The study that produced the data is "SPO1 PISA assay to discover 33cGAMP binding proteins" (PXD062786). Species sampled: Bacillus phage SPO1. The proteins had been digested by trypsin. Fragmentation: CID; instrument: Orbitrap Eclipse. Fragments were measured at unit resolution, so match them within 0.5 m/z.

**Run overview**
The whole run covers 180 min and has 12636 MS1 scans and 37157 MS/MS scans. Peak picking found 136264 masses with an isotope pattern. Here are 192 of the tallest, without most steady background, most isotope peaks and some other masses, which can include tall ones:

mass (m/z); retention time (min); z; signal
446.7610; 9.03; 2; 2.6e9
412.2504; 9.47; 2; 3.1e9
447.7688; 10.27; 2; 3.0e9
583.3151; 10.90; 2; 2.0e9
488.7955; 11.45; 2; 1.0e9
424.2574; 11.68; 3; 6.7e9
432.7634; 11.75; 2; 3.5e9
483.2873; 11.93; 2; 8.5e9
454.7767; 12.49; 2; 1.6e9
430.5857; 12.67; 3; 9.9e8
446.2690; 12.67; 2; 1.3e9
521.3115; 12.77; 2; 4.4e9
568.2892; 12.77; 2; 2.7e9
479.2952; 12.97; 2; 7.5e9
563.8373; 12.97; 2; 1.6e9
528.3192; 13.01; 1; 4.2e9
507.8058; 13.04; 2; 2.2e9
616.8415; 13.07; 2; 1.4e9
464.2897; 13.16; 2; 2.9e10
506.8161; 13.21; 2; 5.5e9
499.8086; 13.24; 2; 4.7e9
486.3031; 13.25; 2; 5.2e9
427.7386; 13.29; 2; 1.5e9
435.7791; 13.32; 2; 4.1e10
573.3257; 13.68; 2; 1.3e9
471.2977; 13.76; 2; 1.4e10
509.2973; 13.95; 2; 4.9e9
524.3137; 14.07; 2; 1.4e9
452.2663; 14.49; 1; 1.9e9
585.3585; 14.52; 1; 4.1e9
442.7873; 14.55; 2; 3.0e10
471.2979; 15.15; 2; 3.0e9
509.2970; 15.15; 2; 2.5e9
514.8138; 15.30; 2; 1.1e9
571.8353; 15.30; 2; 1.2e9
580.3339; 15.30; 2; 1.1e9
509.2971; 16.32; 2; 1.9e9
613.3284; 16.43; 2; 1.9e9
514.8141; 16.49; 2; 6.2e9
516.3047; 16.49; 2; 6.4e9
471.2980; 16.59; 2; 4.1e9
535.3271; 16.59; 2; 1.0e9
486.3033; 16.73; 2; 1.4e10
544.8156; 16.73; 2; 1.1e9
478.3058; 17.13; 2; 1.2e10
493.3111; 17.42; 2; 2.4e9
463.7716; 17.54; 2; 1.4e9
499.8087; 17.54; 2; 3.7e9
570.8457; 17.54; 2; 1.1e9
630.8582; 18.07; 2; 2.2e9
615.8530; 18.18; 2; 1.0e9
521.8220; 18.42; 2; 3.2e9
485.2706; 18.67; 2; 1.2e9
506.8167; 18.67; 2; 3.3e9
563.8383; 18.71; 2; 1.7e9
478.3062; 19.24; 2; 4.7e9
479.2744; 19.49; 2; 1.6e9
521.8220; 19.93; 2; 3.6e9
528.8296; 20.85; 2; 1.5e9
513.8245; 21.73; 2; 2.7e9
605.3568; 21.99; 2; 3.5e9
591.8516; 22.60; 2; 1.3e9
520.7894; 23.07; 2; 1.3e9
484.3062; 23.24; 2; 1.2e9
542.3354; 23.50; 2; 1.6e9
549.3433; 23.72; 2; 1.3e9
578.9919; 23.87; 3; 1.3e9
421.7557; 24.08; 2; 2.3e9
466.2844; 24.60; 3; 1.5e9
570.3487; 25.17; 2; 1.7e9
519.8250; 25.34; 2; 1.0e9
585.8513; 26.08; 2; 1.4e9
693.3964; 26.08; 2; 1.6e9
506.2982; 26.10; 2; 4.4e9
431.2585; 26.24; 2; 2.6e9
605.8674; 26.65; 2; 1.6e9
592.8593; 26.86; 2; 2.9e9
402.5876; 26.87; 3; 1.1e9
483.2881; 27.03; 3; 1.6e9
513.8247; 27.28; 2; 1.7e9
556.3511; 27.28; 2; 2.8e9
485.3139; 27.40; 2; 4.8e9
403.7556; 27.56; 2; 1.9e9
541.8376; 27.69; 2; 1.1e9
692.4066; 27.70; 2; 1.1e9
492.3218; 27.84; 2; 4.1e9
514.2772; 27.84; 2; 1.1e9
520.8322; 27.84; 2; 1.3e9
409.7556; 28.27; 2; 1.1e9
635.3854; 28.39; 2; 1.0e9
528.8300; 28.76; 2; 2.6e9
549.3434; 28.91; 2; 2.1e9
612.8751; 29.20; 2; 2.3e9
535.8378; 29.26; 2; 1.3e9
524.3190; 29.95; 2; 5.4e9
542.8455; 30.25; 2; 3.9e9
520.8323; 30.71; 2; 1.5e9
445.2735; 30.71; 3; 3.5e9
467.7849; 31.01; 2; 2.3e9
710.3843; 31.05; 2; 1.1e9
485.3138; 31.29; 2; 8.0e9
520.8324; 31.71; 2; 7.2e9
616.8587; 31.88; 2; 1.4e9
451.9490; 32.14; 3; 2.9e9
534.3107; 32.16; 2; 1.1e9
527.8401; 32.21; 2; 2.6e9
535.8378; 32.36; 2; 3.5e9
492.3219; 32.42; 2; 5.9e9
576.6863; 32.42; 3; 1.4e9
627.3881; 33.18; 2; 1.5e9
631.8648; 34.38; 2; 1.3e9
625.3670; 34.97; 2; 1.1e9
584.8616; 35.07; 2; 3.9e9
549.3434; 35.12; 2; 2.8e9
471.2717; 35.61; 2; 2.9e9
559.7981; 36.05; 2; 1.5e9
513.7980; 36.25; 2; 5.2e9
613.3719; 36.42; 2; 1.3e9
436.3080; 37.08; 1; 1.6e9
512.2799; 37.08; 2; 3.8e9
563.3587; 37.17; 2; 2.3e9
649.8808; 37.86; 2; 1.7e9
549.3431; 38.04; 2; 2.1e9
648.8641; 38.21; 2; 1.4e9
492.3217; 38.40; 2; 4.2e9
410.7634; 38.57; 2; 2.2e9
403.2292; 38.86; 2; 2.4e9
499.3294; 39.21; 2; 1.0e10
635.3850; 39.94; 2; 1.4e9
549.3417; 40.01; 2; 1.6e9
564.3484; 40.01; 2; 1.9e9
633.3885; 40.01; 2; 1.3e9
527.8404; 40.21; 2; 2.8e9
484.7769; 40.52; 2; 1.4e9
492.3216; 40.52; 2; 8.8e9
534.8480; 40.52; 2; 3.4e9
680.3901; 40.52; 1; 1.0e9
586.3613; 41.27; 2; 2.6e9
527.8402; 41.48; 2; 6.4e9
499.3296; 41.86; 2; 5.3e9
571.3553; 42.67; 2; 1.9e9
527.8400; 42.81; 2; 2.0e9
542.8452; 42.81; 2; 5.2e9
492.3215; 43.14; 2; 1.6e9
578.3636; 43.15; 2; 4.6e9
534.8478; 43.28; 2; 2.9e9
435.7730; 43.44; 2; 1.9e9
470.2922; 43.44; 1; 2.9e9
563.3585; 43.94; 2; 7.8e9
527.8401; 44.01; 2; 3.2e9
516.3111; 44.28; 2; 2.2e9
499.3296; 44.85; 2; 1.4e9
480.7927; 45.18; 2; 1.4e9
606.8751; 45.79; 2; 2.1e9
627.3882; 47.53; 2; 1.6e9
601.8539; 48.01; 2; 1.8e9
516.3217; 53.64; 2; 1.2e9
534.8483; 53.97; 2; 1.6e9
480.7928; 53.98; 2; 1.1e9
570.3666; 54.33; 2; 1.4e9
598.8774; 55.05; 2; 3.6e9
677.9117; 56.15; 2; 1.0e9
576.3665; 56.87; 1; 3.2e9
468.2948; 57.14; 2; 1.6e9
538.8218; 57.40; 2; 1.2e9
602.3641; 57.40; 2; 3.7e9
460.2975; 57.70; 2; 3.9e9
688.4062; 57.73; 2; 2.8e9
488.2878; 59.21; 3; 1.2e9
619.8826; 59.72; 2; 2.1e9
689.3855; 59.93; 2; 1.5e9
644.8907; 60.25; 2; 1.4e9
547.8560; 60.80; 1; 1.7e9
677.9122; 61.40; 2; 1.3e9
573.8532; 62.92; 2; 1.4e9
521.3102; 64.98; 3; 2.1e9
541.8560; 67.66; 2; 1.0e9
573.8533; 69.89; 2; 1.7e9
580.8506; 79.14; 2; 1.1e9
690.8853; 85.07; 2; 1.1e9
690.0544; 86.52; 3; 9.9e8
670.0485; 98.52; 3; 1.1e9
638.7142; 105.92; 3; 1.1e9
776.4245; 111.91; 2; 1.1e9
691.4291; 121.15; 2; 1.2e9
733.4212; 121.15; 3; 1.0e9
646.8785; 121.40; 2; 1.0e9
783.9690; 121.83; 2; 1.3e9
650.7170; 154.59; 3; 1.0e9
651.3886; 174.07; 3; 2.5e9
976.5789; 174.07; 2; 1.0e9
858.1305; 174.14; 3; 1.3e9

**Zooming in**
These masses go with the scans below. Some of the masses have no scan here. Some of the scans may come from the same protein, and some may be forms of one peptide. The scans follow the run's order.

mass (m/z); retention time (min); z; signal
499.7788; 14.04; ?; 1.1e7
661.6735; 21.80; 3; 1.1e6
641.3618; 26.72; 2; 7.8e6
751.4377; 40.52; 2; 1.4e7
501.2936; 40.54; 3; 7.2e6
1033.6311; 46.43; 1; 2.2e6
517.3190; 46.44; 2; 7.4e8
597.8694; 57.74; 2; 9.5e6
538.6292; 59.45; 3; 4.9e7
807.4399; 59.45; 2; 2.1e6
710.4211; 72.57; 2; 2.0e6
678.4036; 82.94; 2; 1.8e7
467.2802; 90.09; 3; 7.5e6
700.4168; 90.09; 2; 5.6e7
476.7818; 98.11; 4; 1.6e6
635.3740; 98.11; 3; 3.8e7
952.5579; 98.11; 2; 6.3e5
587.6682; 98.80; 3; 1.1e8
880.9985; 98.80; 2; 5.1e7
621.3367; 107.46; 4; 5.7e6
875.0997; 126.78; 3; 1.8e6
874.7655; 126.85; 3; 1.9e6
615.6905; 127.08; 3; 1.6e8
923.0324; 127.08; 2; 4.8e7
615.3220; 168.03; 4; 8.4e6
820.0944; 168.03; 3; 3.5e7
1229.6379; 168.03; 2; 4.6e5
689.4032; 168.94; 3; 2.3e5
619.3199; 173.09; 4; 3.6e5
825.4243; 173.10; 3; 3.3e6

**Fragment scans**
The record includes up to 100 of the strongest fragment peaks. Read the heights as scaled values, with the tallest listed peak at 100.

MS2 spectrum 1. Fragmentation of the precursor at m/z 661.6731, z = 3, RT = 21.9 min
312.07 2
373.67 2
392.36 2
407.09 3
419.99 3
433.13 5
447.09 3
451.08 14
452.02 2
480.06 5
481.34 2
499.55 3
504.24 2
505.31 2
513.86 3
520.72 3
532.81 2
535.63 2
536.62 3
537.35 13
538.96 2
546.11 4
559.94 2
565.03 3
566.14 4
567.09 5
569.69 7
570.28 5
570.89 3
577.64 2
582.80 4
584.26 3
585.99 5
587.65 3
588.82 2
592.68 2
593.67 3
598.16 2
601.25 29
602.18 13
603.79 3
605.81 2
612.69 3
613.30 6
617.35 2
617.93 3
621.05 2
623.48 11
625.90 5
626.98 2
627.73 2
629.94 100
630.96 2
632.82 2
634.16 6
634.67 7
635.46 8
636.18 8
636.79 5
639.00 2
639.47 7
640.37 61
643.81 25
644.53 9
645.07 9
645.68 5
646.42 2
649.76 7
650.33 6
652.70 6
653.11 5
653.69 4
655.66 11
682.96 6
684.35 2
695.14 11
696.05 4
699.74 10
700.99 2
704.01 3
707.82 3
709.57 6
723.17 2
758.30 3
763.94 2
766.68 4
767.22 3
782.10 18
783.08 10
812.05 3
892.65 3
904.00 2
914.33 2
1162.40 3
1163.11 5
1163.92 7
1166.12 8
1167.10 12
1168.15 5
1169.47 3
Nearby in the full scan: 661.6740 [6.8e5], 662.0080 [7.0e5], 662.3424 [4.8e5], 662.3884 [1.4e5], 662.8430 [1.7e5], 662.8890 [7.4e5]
First choice: (+304.21)-QHIEM(+15.99)NQSEDK(+304.21) (0.99)
Fragment ions: {"451.08": "y1", "452.02": "y1 iso1", "537.35": "b6(2+)", "566.14": "y2", "570.28": "b2", "601.25": "b7(2+)", "636.18": "b8-17(2+) or b8-18(2+)", "645.07": "b8(2+)", "655.66": "prec-18(3+)", "695.14": "y3", "696.05": "y3 iso1", "782.10": "y4", "783.08": "y4 iso1"}

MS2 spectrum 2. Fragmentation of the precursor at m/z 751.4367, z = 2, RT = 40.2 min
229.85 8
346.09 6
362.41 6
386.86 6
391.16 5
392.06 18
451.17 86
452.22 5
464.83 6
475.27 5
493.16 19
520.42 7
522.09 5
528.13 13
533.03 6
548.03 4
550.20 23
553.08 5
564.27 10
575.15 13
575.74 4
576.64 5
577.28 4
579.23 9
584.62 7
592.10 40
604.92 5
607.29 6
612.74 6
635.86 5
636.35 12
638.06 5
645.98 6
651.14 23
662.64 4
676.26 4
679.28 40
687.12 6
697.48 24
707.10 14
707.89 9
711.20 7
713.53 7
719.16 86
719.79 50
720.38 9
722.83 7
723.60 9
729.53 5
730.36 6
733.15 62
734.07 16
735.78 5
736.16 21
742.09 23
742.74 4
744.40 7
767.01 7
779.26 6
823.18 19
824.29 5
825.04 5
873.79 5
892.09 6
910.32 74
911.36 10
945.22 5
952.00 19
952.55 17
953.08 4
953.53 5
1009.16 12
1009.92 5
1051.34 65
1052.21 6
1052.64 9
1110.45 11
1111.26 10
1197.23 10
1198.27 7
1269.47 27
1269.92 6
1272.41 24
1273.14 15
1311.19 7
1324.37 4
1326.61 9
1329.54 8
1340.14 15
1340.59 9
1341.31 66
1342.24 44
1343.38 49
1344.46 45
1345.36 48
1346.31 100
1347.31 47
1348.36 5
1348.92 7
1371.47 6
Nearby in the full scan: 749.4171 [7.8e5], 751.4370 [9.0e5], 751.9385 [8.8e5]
First choice: (+304.21)-STVSSGEVK(+304.21) (0.99)
Fragment ions: {"392.06": "b1", "451.17": "y1", "452.22": "y1 iso1", "493.16": "b2", "550.20": "y2", "564.27": "a3", "592.10": "b3", "679.28": "y3 or b4", "736.16": "y4", "742.09": "prec-18(2+)", "823.18": "b6 or y5", "910.32": "y6", "911.36": "y6 iso1", "1009.16": "y7", "1051.34": "b8", "1052.21": "b8 iso1", "1110.45": "y8"}

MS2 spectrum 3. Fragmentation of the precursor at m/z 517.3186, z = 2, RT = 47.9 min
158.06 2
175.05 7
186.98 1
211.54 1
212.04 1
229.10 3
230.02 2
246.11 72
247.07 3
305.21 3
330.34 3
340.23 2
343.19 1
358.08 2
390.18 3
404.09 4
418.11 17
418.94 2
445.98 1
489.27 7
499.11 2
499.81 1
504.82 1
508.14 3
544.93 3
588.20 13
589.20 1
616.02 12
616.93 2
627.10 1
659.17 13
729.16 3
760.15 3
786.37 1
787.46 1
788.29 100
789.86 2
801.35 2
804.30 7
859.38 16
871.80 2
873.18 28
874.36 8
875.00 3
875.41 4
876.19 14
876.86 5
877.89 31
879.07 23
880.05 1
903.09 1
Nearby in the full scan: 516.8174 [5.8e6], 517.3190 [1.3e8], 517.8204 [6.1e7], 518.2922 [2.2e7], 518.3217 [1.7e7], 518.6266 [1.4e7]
First choice: (+304.21)-IAVAEAR (0.98)
Fragment ions: {"158.06": "y1-17", "175.05": "y1", "229.10": "y2-17", "246.11": "y2", "390.18": "a1", "418.11": "b1", "418.94": "b1 iso1", "489.27": "b2", "508.14": "prec-18(2+)", "588.20": "b3", "589.20": "b3 iso1", "616.02": "y6", "616.93": "y6 iso1", "659.17": "b4", "788.29": "b5", "859.38": "b6"}

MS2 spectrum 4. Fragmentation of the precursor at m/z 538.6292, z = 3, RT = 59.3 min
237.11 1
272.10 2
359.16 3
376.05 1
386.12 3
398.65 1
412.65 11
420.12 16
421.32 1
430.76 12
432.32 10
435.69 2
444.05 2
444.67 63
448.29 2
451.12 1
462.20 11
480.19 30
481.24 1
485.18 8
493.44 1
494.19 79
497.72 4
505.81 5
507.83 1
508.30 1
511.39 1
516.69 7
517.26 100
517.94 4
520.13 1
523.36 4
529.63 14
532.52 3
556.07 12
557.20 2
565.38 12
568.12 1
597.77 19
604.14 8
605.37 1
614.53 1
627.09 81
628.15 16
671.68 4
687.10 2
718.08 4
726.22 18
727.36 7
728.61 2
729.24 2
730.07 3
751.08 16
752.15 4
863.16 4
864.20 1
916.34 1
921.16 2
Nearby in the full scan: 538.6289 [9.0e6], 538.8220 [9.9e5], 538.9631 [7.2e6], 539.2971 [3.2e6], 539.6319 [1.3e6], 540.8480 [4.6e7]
First choice: (+304.21)-DIAM(+15.99)HVAAVNPR (0.99)
Fragment ions: {"386.12": "y3", "420.12": "b1", "421.32": "b1 iso1", "432.32": "y8(2+)", "444.67": "b5(2+)", "485.18": "y4", "494.19": "b6(2+)", "505.81": "y9(2+)", "529.63": "b7(2+)", "556.07": "y5", "557.20": "y5 iso1", "565.38": "b8(2+)", "597.77": "y11(2+)", "604.14": "b3", "627.09": "y6", "628.15": "y6 iso1", "671.68": "b10(2+)", "726.22": "y7", "727.36": "y7 iso1", "751.08": "b4", "752.15": "b4 iso1", "863.16": "y8", "864.20": "y8 iso1"}

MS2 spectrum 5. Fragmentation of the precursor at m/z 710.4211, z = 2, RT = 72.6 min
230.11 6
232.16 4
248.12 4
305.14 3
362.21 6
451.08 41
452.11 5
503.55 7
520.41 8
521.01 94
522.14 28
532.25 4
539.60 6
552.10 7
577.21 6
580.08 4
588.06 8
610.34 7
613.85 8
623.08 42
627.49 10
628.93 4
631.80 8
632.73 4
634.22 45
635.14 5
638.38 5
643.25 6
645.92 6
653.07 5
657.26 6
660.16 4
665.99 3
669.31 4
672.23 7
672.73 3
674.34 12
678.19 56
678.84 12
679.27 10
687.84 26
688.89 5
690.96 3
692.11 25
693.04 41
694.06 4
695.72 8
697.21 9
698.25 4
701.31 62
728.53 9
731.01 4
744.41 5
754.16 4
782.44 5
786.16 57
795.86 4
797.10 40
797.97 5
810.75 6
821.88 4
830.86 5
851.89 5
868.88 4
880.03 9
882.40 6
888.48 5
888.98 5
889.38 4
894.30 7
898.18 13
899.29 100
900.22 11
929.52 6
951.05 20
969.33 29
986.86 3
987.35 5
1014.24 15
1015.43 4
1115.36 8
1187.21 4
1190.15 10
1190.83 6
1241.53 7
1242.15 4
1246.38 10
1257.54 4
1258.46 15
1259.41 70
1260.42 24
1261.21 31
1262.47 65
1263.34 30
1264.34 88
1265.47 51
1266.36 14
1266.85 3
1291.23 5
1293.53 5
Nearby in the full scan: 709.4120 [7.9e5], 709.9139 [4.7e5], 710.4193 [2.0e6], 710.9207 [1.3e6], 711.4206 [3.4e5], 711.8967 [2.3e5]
First choice: (+304.21)-TDIYTAK(+304.21) (0.99)
Fragment ions: {"451.08": "y1", "452.11": "y1 iso1", "521.01": "b2", "623.08": "y3", "634.22": "b3", "635.14": "b3 iso1", "701.31": "prec-18(2+)", "786.16": "y4", "797.10": "b4", "797.97": "b4 iso1", "880.03": "b5-18", "898.18": "b5", "899.29": "y5", "900.22": "y5 iso1", "969.33": "b6", "1014.24": "y6", "1015.43": "y6 iso1"}

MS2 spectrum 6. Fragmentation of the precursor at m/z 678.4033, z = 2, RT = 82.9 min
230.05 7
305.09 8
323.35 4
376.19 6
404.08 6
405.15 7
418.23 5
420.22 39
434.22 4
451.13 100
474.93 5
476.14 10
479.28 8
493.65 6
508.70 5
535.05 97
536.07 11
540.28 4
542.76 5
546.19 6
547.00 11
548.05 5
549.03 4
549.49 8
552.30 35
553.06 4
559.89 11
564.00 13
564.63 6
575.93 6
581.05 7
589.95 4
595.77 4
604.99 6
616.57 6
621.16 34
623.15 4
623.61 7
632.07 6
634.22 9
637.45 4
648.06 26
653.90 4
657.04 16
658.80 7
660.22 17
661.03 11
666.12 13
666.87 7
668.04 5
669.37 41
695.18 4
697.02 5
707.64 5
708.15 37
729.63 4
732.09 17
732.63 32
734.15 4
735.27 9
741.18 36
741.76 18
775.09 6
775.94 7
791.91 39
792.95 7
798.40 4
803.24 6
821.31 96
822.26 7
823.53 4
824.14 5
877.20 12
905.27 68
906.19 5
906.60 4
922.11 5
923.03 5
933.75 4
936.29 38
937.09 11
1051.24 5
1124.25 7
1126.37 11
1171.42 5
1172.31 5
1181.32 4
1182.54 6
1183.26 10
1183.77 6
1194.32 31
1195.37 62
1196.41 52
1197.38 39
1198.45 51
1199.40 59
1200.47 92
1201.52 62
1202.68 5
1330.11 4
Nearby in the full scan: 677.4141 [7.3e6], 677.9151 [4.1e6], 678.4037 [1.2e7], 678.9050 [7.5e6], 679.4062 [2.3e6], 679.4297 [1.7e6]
First choice: (+304.21)-DDLSGIK(+304.21) (0.99)
Fragment ions: {"451.13": "y1", "535.05": "b2", "536.07": "b2 iso1", "546.19": "y2-18", "564.00": "y2", "621.16": "y3", "648.06": "b3", "669.37": "prec-18(2+)", "708.15": "y4", "735.27": "b4", "803.24": "y5-18", "821.31": "y5", "822.26": "y5 iso1", "877.20": "a6", "905.27": "b6", "906.19": "b6 iso1", "936.29": "y6"}

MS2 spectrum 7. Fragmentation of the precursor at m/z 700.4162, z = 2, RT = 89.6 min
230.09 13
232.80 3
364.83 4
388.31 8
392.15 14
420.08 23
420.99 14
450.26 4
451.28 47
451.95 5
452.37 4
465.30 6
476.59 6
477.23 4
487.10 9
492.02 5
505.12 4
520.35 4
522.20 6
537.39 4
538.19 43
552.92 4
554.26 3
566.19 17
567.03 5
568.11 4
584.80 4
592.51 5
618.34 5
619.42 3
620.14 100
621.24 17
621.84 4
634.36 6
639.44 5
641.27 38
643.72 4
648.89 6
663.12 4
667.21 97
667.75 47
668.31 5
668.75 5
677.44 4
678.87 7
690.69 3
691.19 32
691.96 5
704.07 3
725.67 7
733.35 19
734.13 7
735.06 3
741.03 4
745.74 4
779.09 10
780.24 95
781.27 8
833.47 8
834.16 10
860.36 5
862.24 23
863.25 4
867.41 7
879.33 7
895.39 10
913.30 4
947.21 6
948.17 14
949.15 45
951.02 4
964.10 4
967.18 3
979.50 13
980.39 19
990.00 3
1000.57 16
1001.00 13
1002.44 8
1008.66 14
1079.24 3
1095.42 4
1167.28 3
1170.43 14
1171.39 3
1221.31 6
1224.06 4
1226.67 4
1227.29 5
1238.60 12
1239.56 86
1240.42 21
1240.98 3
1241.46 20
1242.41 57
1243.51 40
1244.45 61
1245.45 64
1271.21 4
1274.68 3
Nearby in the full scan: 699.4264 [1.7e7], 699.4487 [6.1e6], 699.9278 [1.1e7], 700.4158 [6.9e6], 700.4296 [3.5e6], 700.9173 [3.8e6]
First choice: (+304.21)-SLDLESK(+304.21) (0.99)
Fragment ions: {"392.15": "b1", "451.28": "y1", "477.23": "a2", "487.10": "b2-18", "505.12": "b2", "538.19": "y2", "620.14": "b3", "621.24": "b3 iso1", "667.21": "y3", "691.19": "prec-18(2+)", "733.35": "b4", "780.24": "y4", "781.27": "y4 iso1", "862.24": "b5", "863.25": "b5 iso1", "895.39": "y5", "949.15": "b6", "1008.66": "y6"}

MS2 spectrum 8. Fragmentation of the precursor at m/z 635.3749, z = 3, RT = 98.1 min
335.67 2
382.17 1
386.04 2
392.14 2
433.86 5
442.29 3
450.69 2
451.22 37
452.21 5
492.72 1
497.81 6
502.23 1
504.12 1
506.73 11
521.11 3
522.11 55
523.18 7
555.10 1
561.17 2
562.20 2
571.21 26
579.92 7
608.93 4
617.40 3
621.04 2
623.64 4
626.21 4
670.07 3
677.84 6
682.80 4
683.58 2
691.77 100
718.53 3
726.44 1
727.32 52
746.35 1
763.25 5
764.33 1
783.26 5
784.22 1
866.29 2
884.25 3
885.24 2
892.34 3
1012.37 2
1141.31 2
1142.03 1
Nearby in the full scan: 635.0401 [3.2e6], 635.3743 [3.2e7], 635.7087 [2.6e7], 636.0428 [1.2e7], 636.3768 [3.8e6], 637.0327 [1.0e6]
First choice: (+304.21)-HLDLTQEQLAK(+304.21) (0.99)
Fragment ions: {"451.22": "y1", "452.21": "y1 iso1", "506.73": "b6(2+)", "522.11": "y2", "523.18": "y2 iso1", "562.20": "b7-18(2+)", "571.21": "b7(2+)", "626.21": "b8-18(2+)", "670.07": "b3", "682.80": "b9-18(2+)", "691.77": "b9(2+)", "727.32": "b10(2+)", "763.25": "y4", "764.33": "y4 iso1", "783.26": "b4", "784.22": "b4 iso1", "884.25": "b5", "892.34": "y5", "1012.37": "b6"}

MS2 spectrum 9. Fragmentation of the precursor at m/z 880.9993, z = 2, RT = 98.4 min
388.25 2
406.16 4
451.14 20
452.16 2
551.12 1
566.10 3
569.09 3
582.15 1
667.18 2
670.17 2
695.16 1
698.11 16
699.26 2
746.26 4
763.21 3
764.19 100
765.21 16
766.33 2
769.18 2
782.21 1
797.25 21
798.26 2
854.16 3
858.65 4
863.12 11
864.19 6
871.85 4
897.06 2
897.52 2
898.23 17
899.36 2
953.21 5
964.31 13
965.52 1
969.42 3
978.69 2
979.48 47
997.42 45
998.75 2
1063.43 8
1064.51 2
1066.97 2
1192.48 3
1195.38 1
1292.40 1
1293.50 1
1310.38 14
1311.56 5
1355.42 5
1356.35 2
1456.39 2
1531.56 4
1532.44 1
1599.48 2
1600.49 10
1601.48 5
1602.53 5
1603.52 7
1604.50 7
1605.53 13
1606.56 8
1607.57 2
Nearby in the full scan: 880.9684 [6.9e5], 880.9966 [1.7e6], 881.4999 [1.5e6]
First choice: (+304.21)-TYEVTVPTDK(+304.21) (0.99)
Fragment ions: {"406.16": "b1", "451.14": "y1", "452.16": "y1 iso1", "551.12": "b2-18", "566.10": "y2", "569.09": "b2", "667.18": "y3", "670.17": "a3", "698.11": "b3", "699.26": "b3 iso1", "746.26": "y4-18", "764.19": "y4", "765.21": "y4 iso1", "797.25": "b4", "798.26": "b4 iso1", "863.12": "y5", "864.19": "y5 iso1", "871.85": "prec-18(2+)", "898.23": "b5", "899.36": "b5 iso1", "964.31": "y6", "969.42": "a6", "997.42": "b6", "1063.43": "y7", "1064.51": "y7 iso1", "1192.48": "y8", "1195.38": "b8", "1292.40": "b9-18", "1310.38": "b9", "1311.56": "b9 iso1", "1355.42": "y9", "1356.35": "y9 iso1"}

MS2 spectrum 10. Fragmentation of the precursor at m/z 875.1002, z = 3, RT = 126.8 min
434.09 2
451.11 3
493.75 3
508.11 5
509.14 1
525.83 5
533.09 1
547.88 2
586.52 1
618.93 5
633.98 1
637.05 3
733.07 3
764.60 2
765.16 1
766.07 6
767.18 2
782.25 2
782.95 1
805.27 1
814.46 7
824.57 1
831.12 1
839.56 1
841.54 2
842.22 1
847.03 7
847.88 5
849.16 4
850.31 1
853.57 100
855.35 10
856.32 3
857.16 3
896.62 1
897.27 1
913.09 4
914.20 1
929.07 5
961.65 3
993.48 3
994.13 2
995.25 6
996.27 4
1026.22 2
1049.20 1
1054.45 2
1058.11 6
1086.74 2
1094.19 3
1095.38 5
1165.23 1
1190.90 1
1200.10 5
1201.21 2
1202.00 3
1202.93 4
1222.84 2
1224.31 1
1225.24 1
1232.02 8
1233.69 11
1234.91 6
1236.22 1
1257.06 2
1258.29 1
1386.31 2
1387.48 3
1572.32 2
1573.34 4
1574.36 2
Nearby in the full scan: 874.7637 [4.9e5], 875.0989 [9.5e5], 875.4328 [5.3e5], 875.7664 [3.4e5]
First choice: (+304.21)-EVTVFDVYEGEHM(+15.99)EEGK(+304.21) selected as M+1 (0.99)
Fragment ions: {"451.11": "y1", "508.11": "y2", "509.14": "y2 iso1", "637.05": "y3", "733.07": "b4", "766.07": "y4", "767.18": "y4 iso1", "814.46": "y11(2+)", "855.35": "b12(2+)", "913.09": "y5", "914.20": "y5 iso1", "993.48": "b14(2+)", "995.25": "b6", "996.27": "b6 iso1", "1386.31": "b9", "1572.32": "b11"}

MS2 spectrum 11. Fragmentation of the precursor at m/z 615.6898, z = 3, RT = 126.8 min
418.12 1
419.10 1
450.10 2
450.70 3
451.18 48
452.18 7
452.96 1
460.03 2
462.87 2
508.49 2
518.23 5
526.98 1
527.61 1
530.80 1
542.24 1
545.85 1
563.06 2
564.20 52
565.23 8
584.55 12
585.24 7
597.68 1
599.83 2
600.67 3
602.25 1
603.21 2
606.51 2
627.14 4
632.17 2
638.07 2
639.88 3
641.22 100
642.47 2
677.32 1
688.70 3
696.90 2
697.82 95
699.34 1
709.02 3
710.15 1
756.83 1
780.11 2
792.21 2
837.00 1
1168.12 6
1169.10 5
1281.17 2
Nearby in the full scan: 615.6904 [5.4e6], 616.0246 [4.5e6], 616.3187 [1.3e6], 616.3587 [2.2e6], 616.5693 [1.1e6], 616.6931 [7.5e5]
First choice: (+304.21)-IGYAAGSEDIIK(+304.21) (0.99)
Fragment ions: {"451.18": "y1", "452.18": "y1 iso1", "518.23": "b8-18(2+)", "564.20": "y2", "565.23": "y2 iso1", "584.55": "b9(2+)", "641.22": "b10(2+)", "688.70": "b11-18(2+)", "697.82": "b11(2+)", "709.02": "b4", "710.15": "b4 iso1", "1168.12": "b9", "1169.10": "b9 iso1", "1281.17": "b10"}

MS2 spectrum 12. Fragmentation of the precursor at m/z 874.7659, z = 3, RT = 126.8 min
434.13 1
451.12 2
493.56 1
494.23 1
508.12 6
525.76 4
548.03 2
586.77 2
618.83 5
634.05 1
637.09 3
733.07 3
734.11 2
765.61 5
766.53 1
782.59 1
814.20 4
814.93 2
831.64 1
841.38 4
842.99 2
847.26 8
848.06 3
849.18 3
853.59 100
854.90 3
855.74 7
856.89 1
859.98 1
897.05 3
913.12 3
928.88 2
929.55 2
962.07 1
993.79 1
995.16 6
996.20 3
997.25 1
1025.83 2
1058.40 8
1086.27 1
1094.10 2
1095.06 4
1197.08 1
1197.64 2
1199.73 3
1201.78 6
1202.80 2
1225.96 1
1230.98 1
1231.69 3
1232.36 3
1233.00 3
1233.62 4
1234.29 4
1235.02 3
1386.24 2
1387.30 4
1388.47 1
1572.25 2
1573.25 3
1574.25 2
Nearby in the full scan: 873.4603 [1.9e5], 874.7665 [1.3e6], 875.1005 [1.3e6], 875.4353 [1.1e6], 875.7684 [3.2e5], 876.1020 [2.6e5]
First choice: (+304.21)-EVTVFDVYEGEHM(+15.99)EEGK(+304.21) (0.99)
Fragment ions: {"508.12": "y2", "525.76": "y6(2+)", "618.83": "y8(2+)", "637.09": "y3", "733.07": "b4", "814.20": "y11(2+)", "913.12": "y5", "928.88": "b13(2+)", "1058.40": "b15(2+)", "1095.06": "y16(2+)"}

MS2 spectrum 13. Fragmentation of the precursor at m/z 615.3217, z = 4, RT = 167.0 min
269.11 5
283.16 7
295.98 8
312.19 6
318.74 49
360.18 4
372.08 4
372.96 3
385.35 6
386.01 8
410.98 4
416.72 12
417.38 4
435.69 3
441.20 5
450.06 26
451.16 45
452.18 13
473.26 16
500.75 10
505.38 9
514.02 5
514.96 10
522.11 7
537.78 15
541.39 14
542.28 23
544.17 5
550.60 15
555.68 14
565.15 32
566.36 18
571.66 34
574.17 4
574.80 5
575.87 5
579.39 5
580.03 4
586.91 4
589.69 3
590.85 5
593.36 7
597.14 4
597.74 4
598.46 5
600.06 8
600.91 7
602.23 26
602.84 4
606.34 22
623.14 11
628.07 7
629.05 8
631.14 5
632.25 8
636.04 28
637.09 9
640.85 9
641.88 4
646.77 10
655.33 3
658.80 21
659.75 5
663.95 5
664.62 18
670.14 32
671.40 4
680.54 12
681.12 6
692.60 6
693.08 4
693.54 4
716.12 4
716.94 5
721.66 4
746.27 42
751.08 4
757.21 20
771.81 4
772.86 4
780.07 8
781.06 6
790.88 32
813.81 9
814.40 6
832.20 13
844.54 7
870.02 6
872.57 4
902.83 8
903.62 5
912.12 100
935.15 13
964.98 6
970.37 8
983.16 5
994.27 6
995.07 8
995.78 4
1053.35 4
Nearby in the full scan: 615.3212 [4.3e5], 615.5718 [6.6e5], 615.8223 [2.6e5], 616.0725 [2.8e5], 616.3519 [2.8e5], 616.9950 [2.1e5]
First choice: (+304.21)-M(+15.99)IAPVLEELDQEM(+15.99)GDK(+304.21) (0.99)
Fragment ions: {"318.74": "b3(2+)", "450.06": "y5(2+)", "451.16": "y1", "565.15": "b2", "571.66": "y7(2+)", "602.23": "b8(2+)", "623.14": "y3", "636.04": "b3", "637.09": "b3 iso1", "658.80": "b9(2+)", "757.21": "y10(2+)", "813.81": "y11(2+)", "832.20": "b5", "912.12": "y13(2+)"}

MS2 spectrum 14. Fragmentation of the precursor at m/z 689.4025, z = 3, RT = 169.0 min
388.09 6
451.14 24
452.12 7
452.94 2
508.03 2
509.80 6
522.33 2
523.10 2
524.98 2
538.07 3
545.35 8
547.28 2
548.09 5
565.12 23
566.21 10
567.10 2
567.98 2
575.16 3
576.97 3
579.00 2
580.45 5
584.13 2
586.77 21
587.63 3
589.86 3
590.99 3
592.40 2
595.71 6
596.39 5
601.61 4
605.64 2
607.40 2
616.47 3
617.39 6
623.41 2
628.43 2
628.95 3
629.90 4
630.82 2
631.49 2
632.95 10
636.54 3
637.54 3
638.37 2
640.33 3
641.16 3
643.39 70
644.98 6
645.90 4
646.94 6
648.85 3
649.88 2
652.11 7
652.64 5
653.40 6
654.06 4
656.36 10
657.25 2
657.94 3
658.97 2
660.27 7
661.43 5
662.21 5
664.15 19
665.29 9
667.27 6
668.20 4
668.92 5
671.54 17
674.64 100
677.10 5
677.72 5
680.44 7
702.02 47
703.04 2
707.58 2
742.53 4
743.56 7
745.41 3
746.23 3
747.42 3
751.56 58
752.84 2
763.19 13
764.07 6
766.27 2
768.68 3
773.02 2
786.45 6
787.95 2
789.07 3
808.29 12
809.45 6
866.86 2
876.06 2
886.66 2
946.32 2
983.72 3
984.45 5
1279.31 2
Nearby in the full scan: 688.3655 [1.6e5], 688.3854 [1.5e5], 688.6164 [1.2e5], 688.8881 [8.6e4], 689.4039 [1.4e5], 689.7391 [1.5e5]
First choice: (+304.21)-DVEGEALATLVVNK(+304.21) (0.90)
Fragment ions: {"451.14": "y1", "452.12": "y1 iso1", "565.12": "y2", "566.21": "y2 iso1", "586.77": "b9-18(2+)", "643.39": "b10-18(2+)", "664.15": "y3", "665.29": "y3 iso1", "702.02": "b11(2+)", "751.56": "b12(2+)", "763.19": "y4", "764.07": "y4 iso1", "808.29": "b13(2+)"}

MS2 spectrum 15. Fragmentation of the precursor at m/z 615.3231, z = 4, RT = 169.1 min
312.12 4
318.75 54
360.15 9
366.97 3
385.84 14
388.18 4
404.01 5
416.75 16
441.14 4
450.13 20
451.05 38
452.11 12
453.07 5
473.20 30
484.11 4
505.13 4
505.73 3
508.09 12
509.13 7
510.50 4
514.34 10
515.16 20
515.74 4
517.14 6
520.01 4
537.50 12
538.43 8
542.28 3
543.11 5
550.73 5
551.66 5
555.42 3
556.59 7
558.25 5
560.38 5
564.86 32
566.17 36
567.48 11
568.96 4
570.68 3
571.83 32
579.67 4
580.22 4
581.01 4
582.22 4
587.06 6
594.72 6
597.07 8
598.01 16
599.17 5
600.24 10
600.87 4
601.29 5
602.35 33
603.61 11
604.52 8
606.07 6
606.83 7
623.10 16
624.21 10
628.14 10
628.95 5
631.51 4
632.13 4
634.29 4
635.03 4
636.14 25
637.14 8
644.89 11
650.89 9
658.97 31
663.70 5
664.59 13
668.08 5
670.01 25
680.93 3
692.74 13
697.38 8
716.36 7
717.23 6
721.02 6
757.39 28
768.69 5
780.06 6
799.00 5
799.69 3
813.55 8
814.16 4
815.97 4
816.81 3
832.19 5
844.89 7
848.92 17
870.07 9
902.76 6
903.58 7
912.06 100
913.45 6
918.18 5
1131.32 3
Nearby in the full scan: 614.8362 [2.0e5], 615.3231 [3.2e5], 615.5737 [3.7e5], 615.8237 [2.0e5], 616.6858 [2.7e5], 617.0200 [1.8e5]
The same precursor as scan 13, but 2 min later. Shared peaks include that scan's b9(2+), y1, y3, y5(2+), y7(2+), y10(2+), y11(2+) and y13(2+).
First choice: (+304.21)-M(+15.99)IAPVLEELDQEM(+15.99)GDK(+304.21) (0.99)
Fragment ions: {"318.75": "b3(2+)", "385.84": "y4(2+)", "416.75": "b5(2+)", "450.13": "y5(2+)", "451.05": "y1", "473.20": "b6(2+)", "514.34": "y6(2+)", "566.17": "y2", "571.83": "y7(2+)", "602.35": "b8(2+)", "623.10": "y3", "628.14": "y8(2+)", "636.14": "b3", "637.14": "b3 iso1", "658.97": "b9(2+)", "692.74": "y9(2+)", "757.39": "y10(2+)", "813.55": "y11(2+)", "832.19": "b5", "912.06": "y13(2+)"}

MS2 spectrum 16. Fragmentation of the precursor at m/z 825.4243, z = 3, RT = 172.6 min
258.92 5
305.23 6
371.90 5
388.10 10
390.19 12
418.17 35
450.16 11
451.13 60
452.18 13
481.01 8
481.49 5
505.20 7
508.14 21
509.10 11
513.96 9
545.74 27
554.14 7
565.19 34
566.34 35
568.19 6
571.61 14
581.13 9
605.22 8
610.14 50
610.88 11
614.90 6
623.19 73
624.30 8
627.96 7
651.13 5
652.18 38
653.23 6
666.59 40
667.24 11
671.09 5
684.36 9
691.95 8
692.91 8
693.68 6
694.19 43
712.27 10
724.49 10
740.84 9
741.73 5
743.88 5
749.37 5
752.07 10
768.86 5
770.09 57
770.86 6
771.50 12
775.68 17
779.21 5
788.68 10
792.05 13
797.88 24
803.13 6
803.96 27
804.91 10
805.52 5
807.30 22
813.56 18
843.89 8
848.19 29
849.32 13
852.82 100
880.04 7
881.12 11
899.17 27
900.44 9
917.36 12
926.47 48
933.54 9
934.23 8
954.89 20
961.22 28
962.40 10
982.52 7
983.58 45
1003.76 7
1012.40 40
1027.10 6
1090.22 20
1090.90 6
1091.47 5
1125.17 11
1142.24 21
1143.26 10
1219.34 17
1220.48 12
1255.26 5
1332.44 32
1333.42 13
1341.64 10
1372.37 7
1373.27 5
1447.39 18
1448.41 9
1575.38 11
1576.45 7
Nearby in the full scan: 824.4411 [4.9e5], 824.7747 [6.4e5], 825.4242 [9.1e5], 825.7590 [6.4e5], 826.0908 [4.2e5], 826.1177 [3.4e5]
Compared with scan 15, the neutral mass is about 15.99 Da heavier. Recurring here: that scan's y2, y3, y5(2+), y6(2+), y7(2+), y8(2+), y9(2+) and y11(2+). Shifted by that mass, divided by the ion's charge: scan 15's b3 to 652.18, b5 to 848.19, b8(2+) to 610.14, b9(2+) to 666.59.
First choice: (+304.21)-M(+31.99)IAPVLEELDQEM(+15.99)GDK(+304.21) (0.85) / something else (0.15)
Fragment ions: {"450.16": "y5(2+)", "451.13": "y1", "452.18": "y1 iso1", "513.96": "y6(2+)", "545.74": "b7(2+)", "566.34": "y2", "571.61": "y7(2+)", "581.13": "b2", "610.14": "b8(2+)", "623.19": "y3", "624.30": "y3 iso1", "627.96": "y8(2+)", "652.18": "b3", "653.23": "b3 iso1", "666.59": "b9(2+)", "692.91": "y9(2+)", "724.49": "b10(2+)", "752.07": "y4-18", "770.09": "y4", "779.21": "b11-18(2+)", "788.68": "b11(2+)", "813.56": "y11(2+)", "843.89": "b12-18(2+)", "848.19": "b5", "849.32": "b5 iso1", "852.82": "b12(2+)", "881.12": "y5-18", "899.17": "y5", "917.36": "b13-18(2+)", "926.47": "b13(2+)", "954.89": "b14(2+)", "961.22": "b6", "962.40": "b6 iso1", "1012.40": "b15(2+)", "1027.10": "y6", "1090.22": "b7", "1125.17": "y7-17", "1142.24": "y7", "1143.26": "y7 iso1", "1219.34": "b8", "1220.48": "b8 iso1", "1255.26": "y8", "1332.44": "b9", "1333.42": "b9 iso1", "1447.39": "b10", "1448.41": "b10 iso1", "1575.38": "b11", "1576.45": "b11 iso1"}

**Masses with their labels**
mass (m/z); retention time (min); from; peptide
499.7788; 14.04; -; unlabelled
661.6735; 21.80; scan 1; (+304.21)-QHIEM(+15.99)NQSEDK(+304.21)
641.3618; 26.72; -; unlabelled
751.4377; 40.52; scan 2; (+304.21)-STVSSGEVK(+304.21)
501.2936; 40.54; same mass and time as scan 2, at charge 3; (+304.21)-STVSSGEVK(+304.21)
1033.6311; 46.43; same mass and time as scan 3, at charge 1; (+304.21)-IAVAEAR
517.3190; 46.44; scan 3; (+304.21)-IAVAEAR
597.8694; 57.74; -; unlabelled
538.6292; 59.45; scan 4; (+304.21)-DIAM(+15.99)HVAAVNPR
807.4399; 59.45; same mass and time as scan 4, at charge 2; (+304.21)-DIAM(+15.99)HVAAVNPR
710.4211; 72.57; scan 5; (+304.21)-TDIYTAK(+304.21)
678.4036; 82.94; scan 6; (+304.21)-DDLSGIK(+304.21)
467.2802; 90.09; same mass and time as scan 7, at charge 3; (+304.21)-SLDLESK(+304.21)
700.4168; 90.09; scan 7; (+304.21)-SLDLESK(+304.21)
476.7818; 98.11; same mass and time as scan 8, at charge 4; (+304.21)-HLDLTQEQLAK(+304.21)
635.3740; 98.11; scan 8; (+304.21)-HLDLTQEQLAK(+304.21)
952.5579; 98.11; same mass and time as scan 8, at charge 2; (+304.21)-HLDLTQEQLAK(+304.21)
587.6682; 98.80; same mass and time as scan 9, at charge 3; (+304.21)-TYEVTVPTDK(+304.21)
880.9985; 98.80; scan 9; (+304.21)-TYEVTVPTDK(+304.21)
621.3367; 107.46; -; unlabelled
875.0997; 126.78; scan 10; (+304.21)-EVTVFDVYEGEHM(+15.99)EEGK(+304.21) selected as M+1
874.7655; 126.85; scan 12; (+304.21)-EVTVFDVYEGEHM(+15.99)EEGK(+304.21)
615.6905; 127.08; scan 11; (+304.21)-IGYAAGSEDIIK(+304.21)
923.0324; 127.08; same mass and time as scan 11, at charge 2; (+304.21)-IGYAAGSEDIIK(+304.21)
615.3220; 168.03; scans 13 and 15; (+304.21)-M(+15.99)IAPVLEELDQEM(+15.99)GDK(+304.21)
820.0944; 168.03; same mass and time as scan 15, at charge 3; (+304.21)-M(+15.99)IAPVLEELDQEM(+15.99)GDK(+304.21)
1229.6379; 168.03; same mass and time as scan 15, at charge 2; (+304.21)-M(+15.99)IAPVLEELDQEM(+15.99)GDK(+304.21)
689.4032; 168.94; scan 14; (+304.21)-DVEGEALATLVVNK(+304.21)
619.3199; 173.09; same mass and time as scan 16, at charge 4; (+304.21)-M(+31.99)IAPVLEELDQEM(+15.99)GDK(+304.21)
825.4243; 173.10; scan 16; (+304.21)-M(+31.99)IAPVLEELDQEM(+15.99)GDK(+304.21)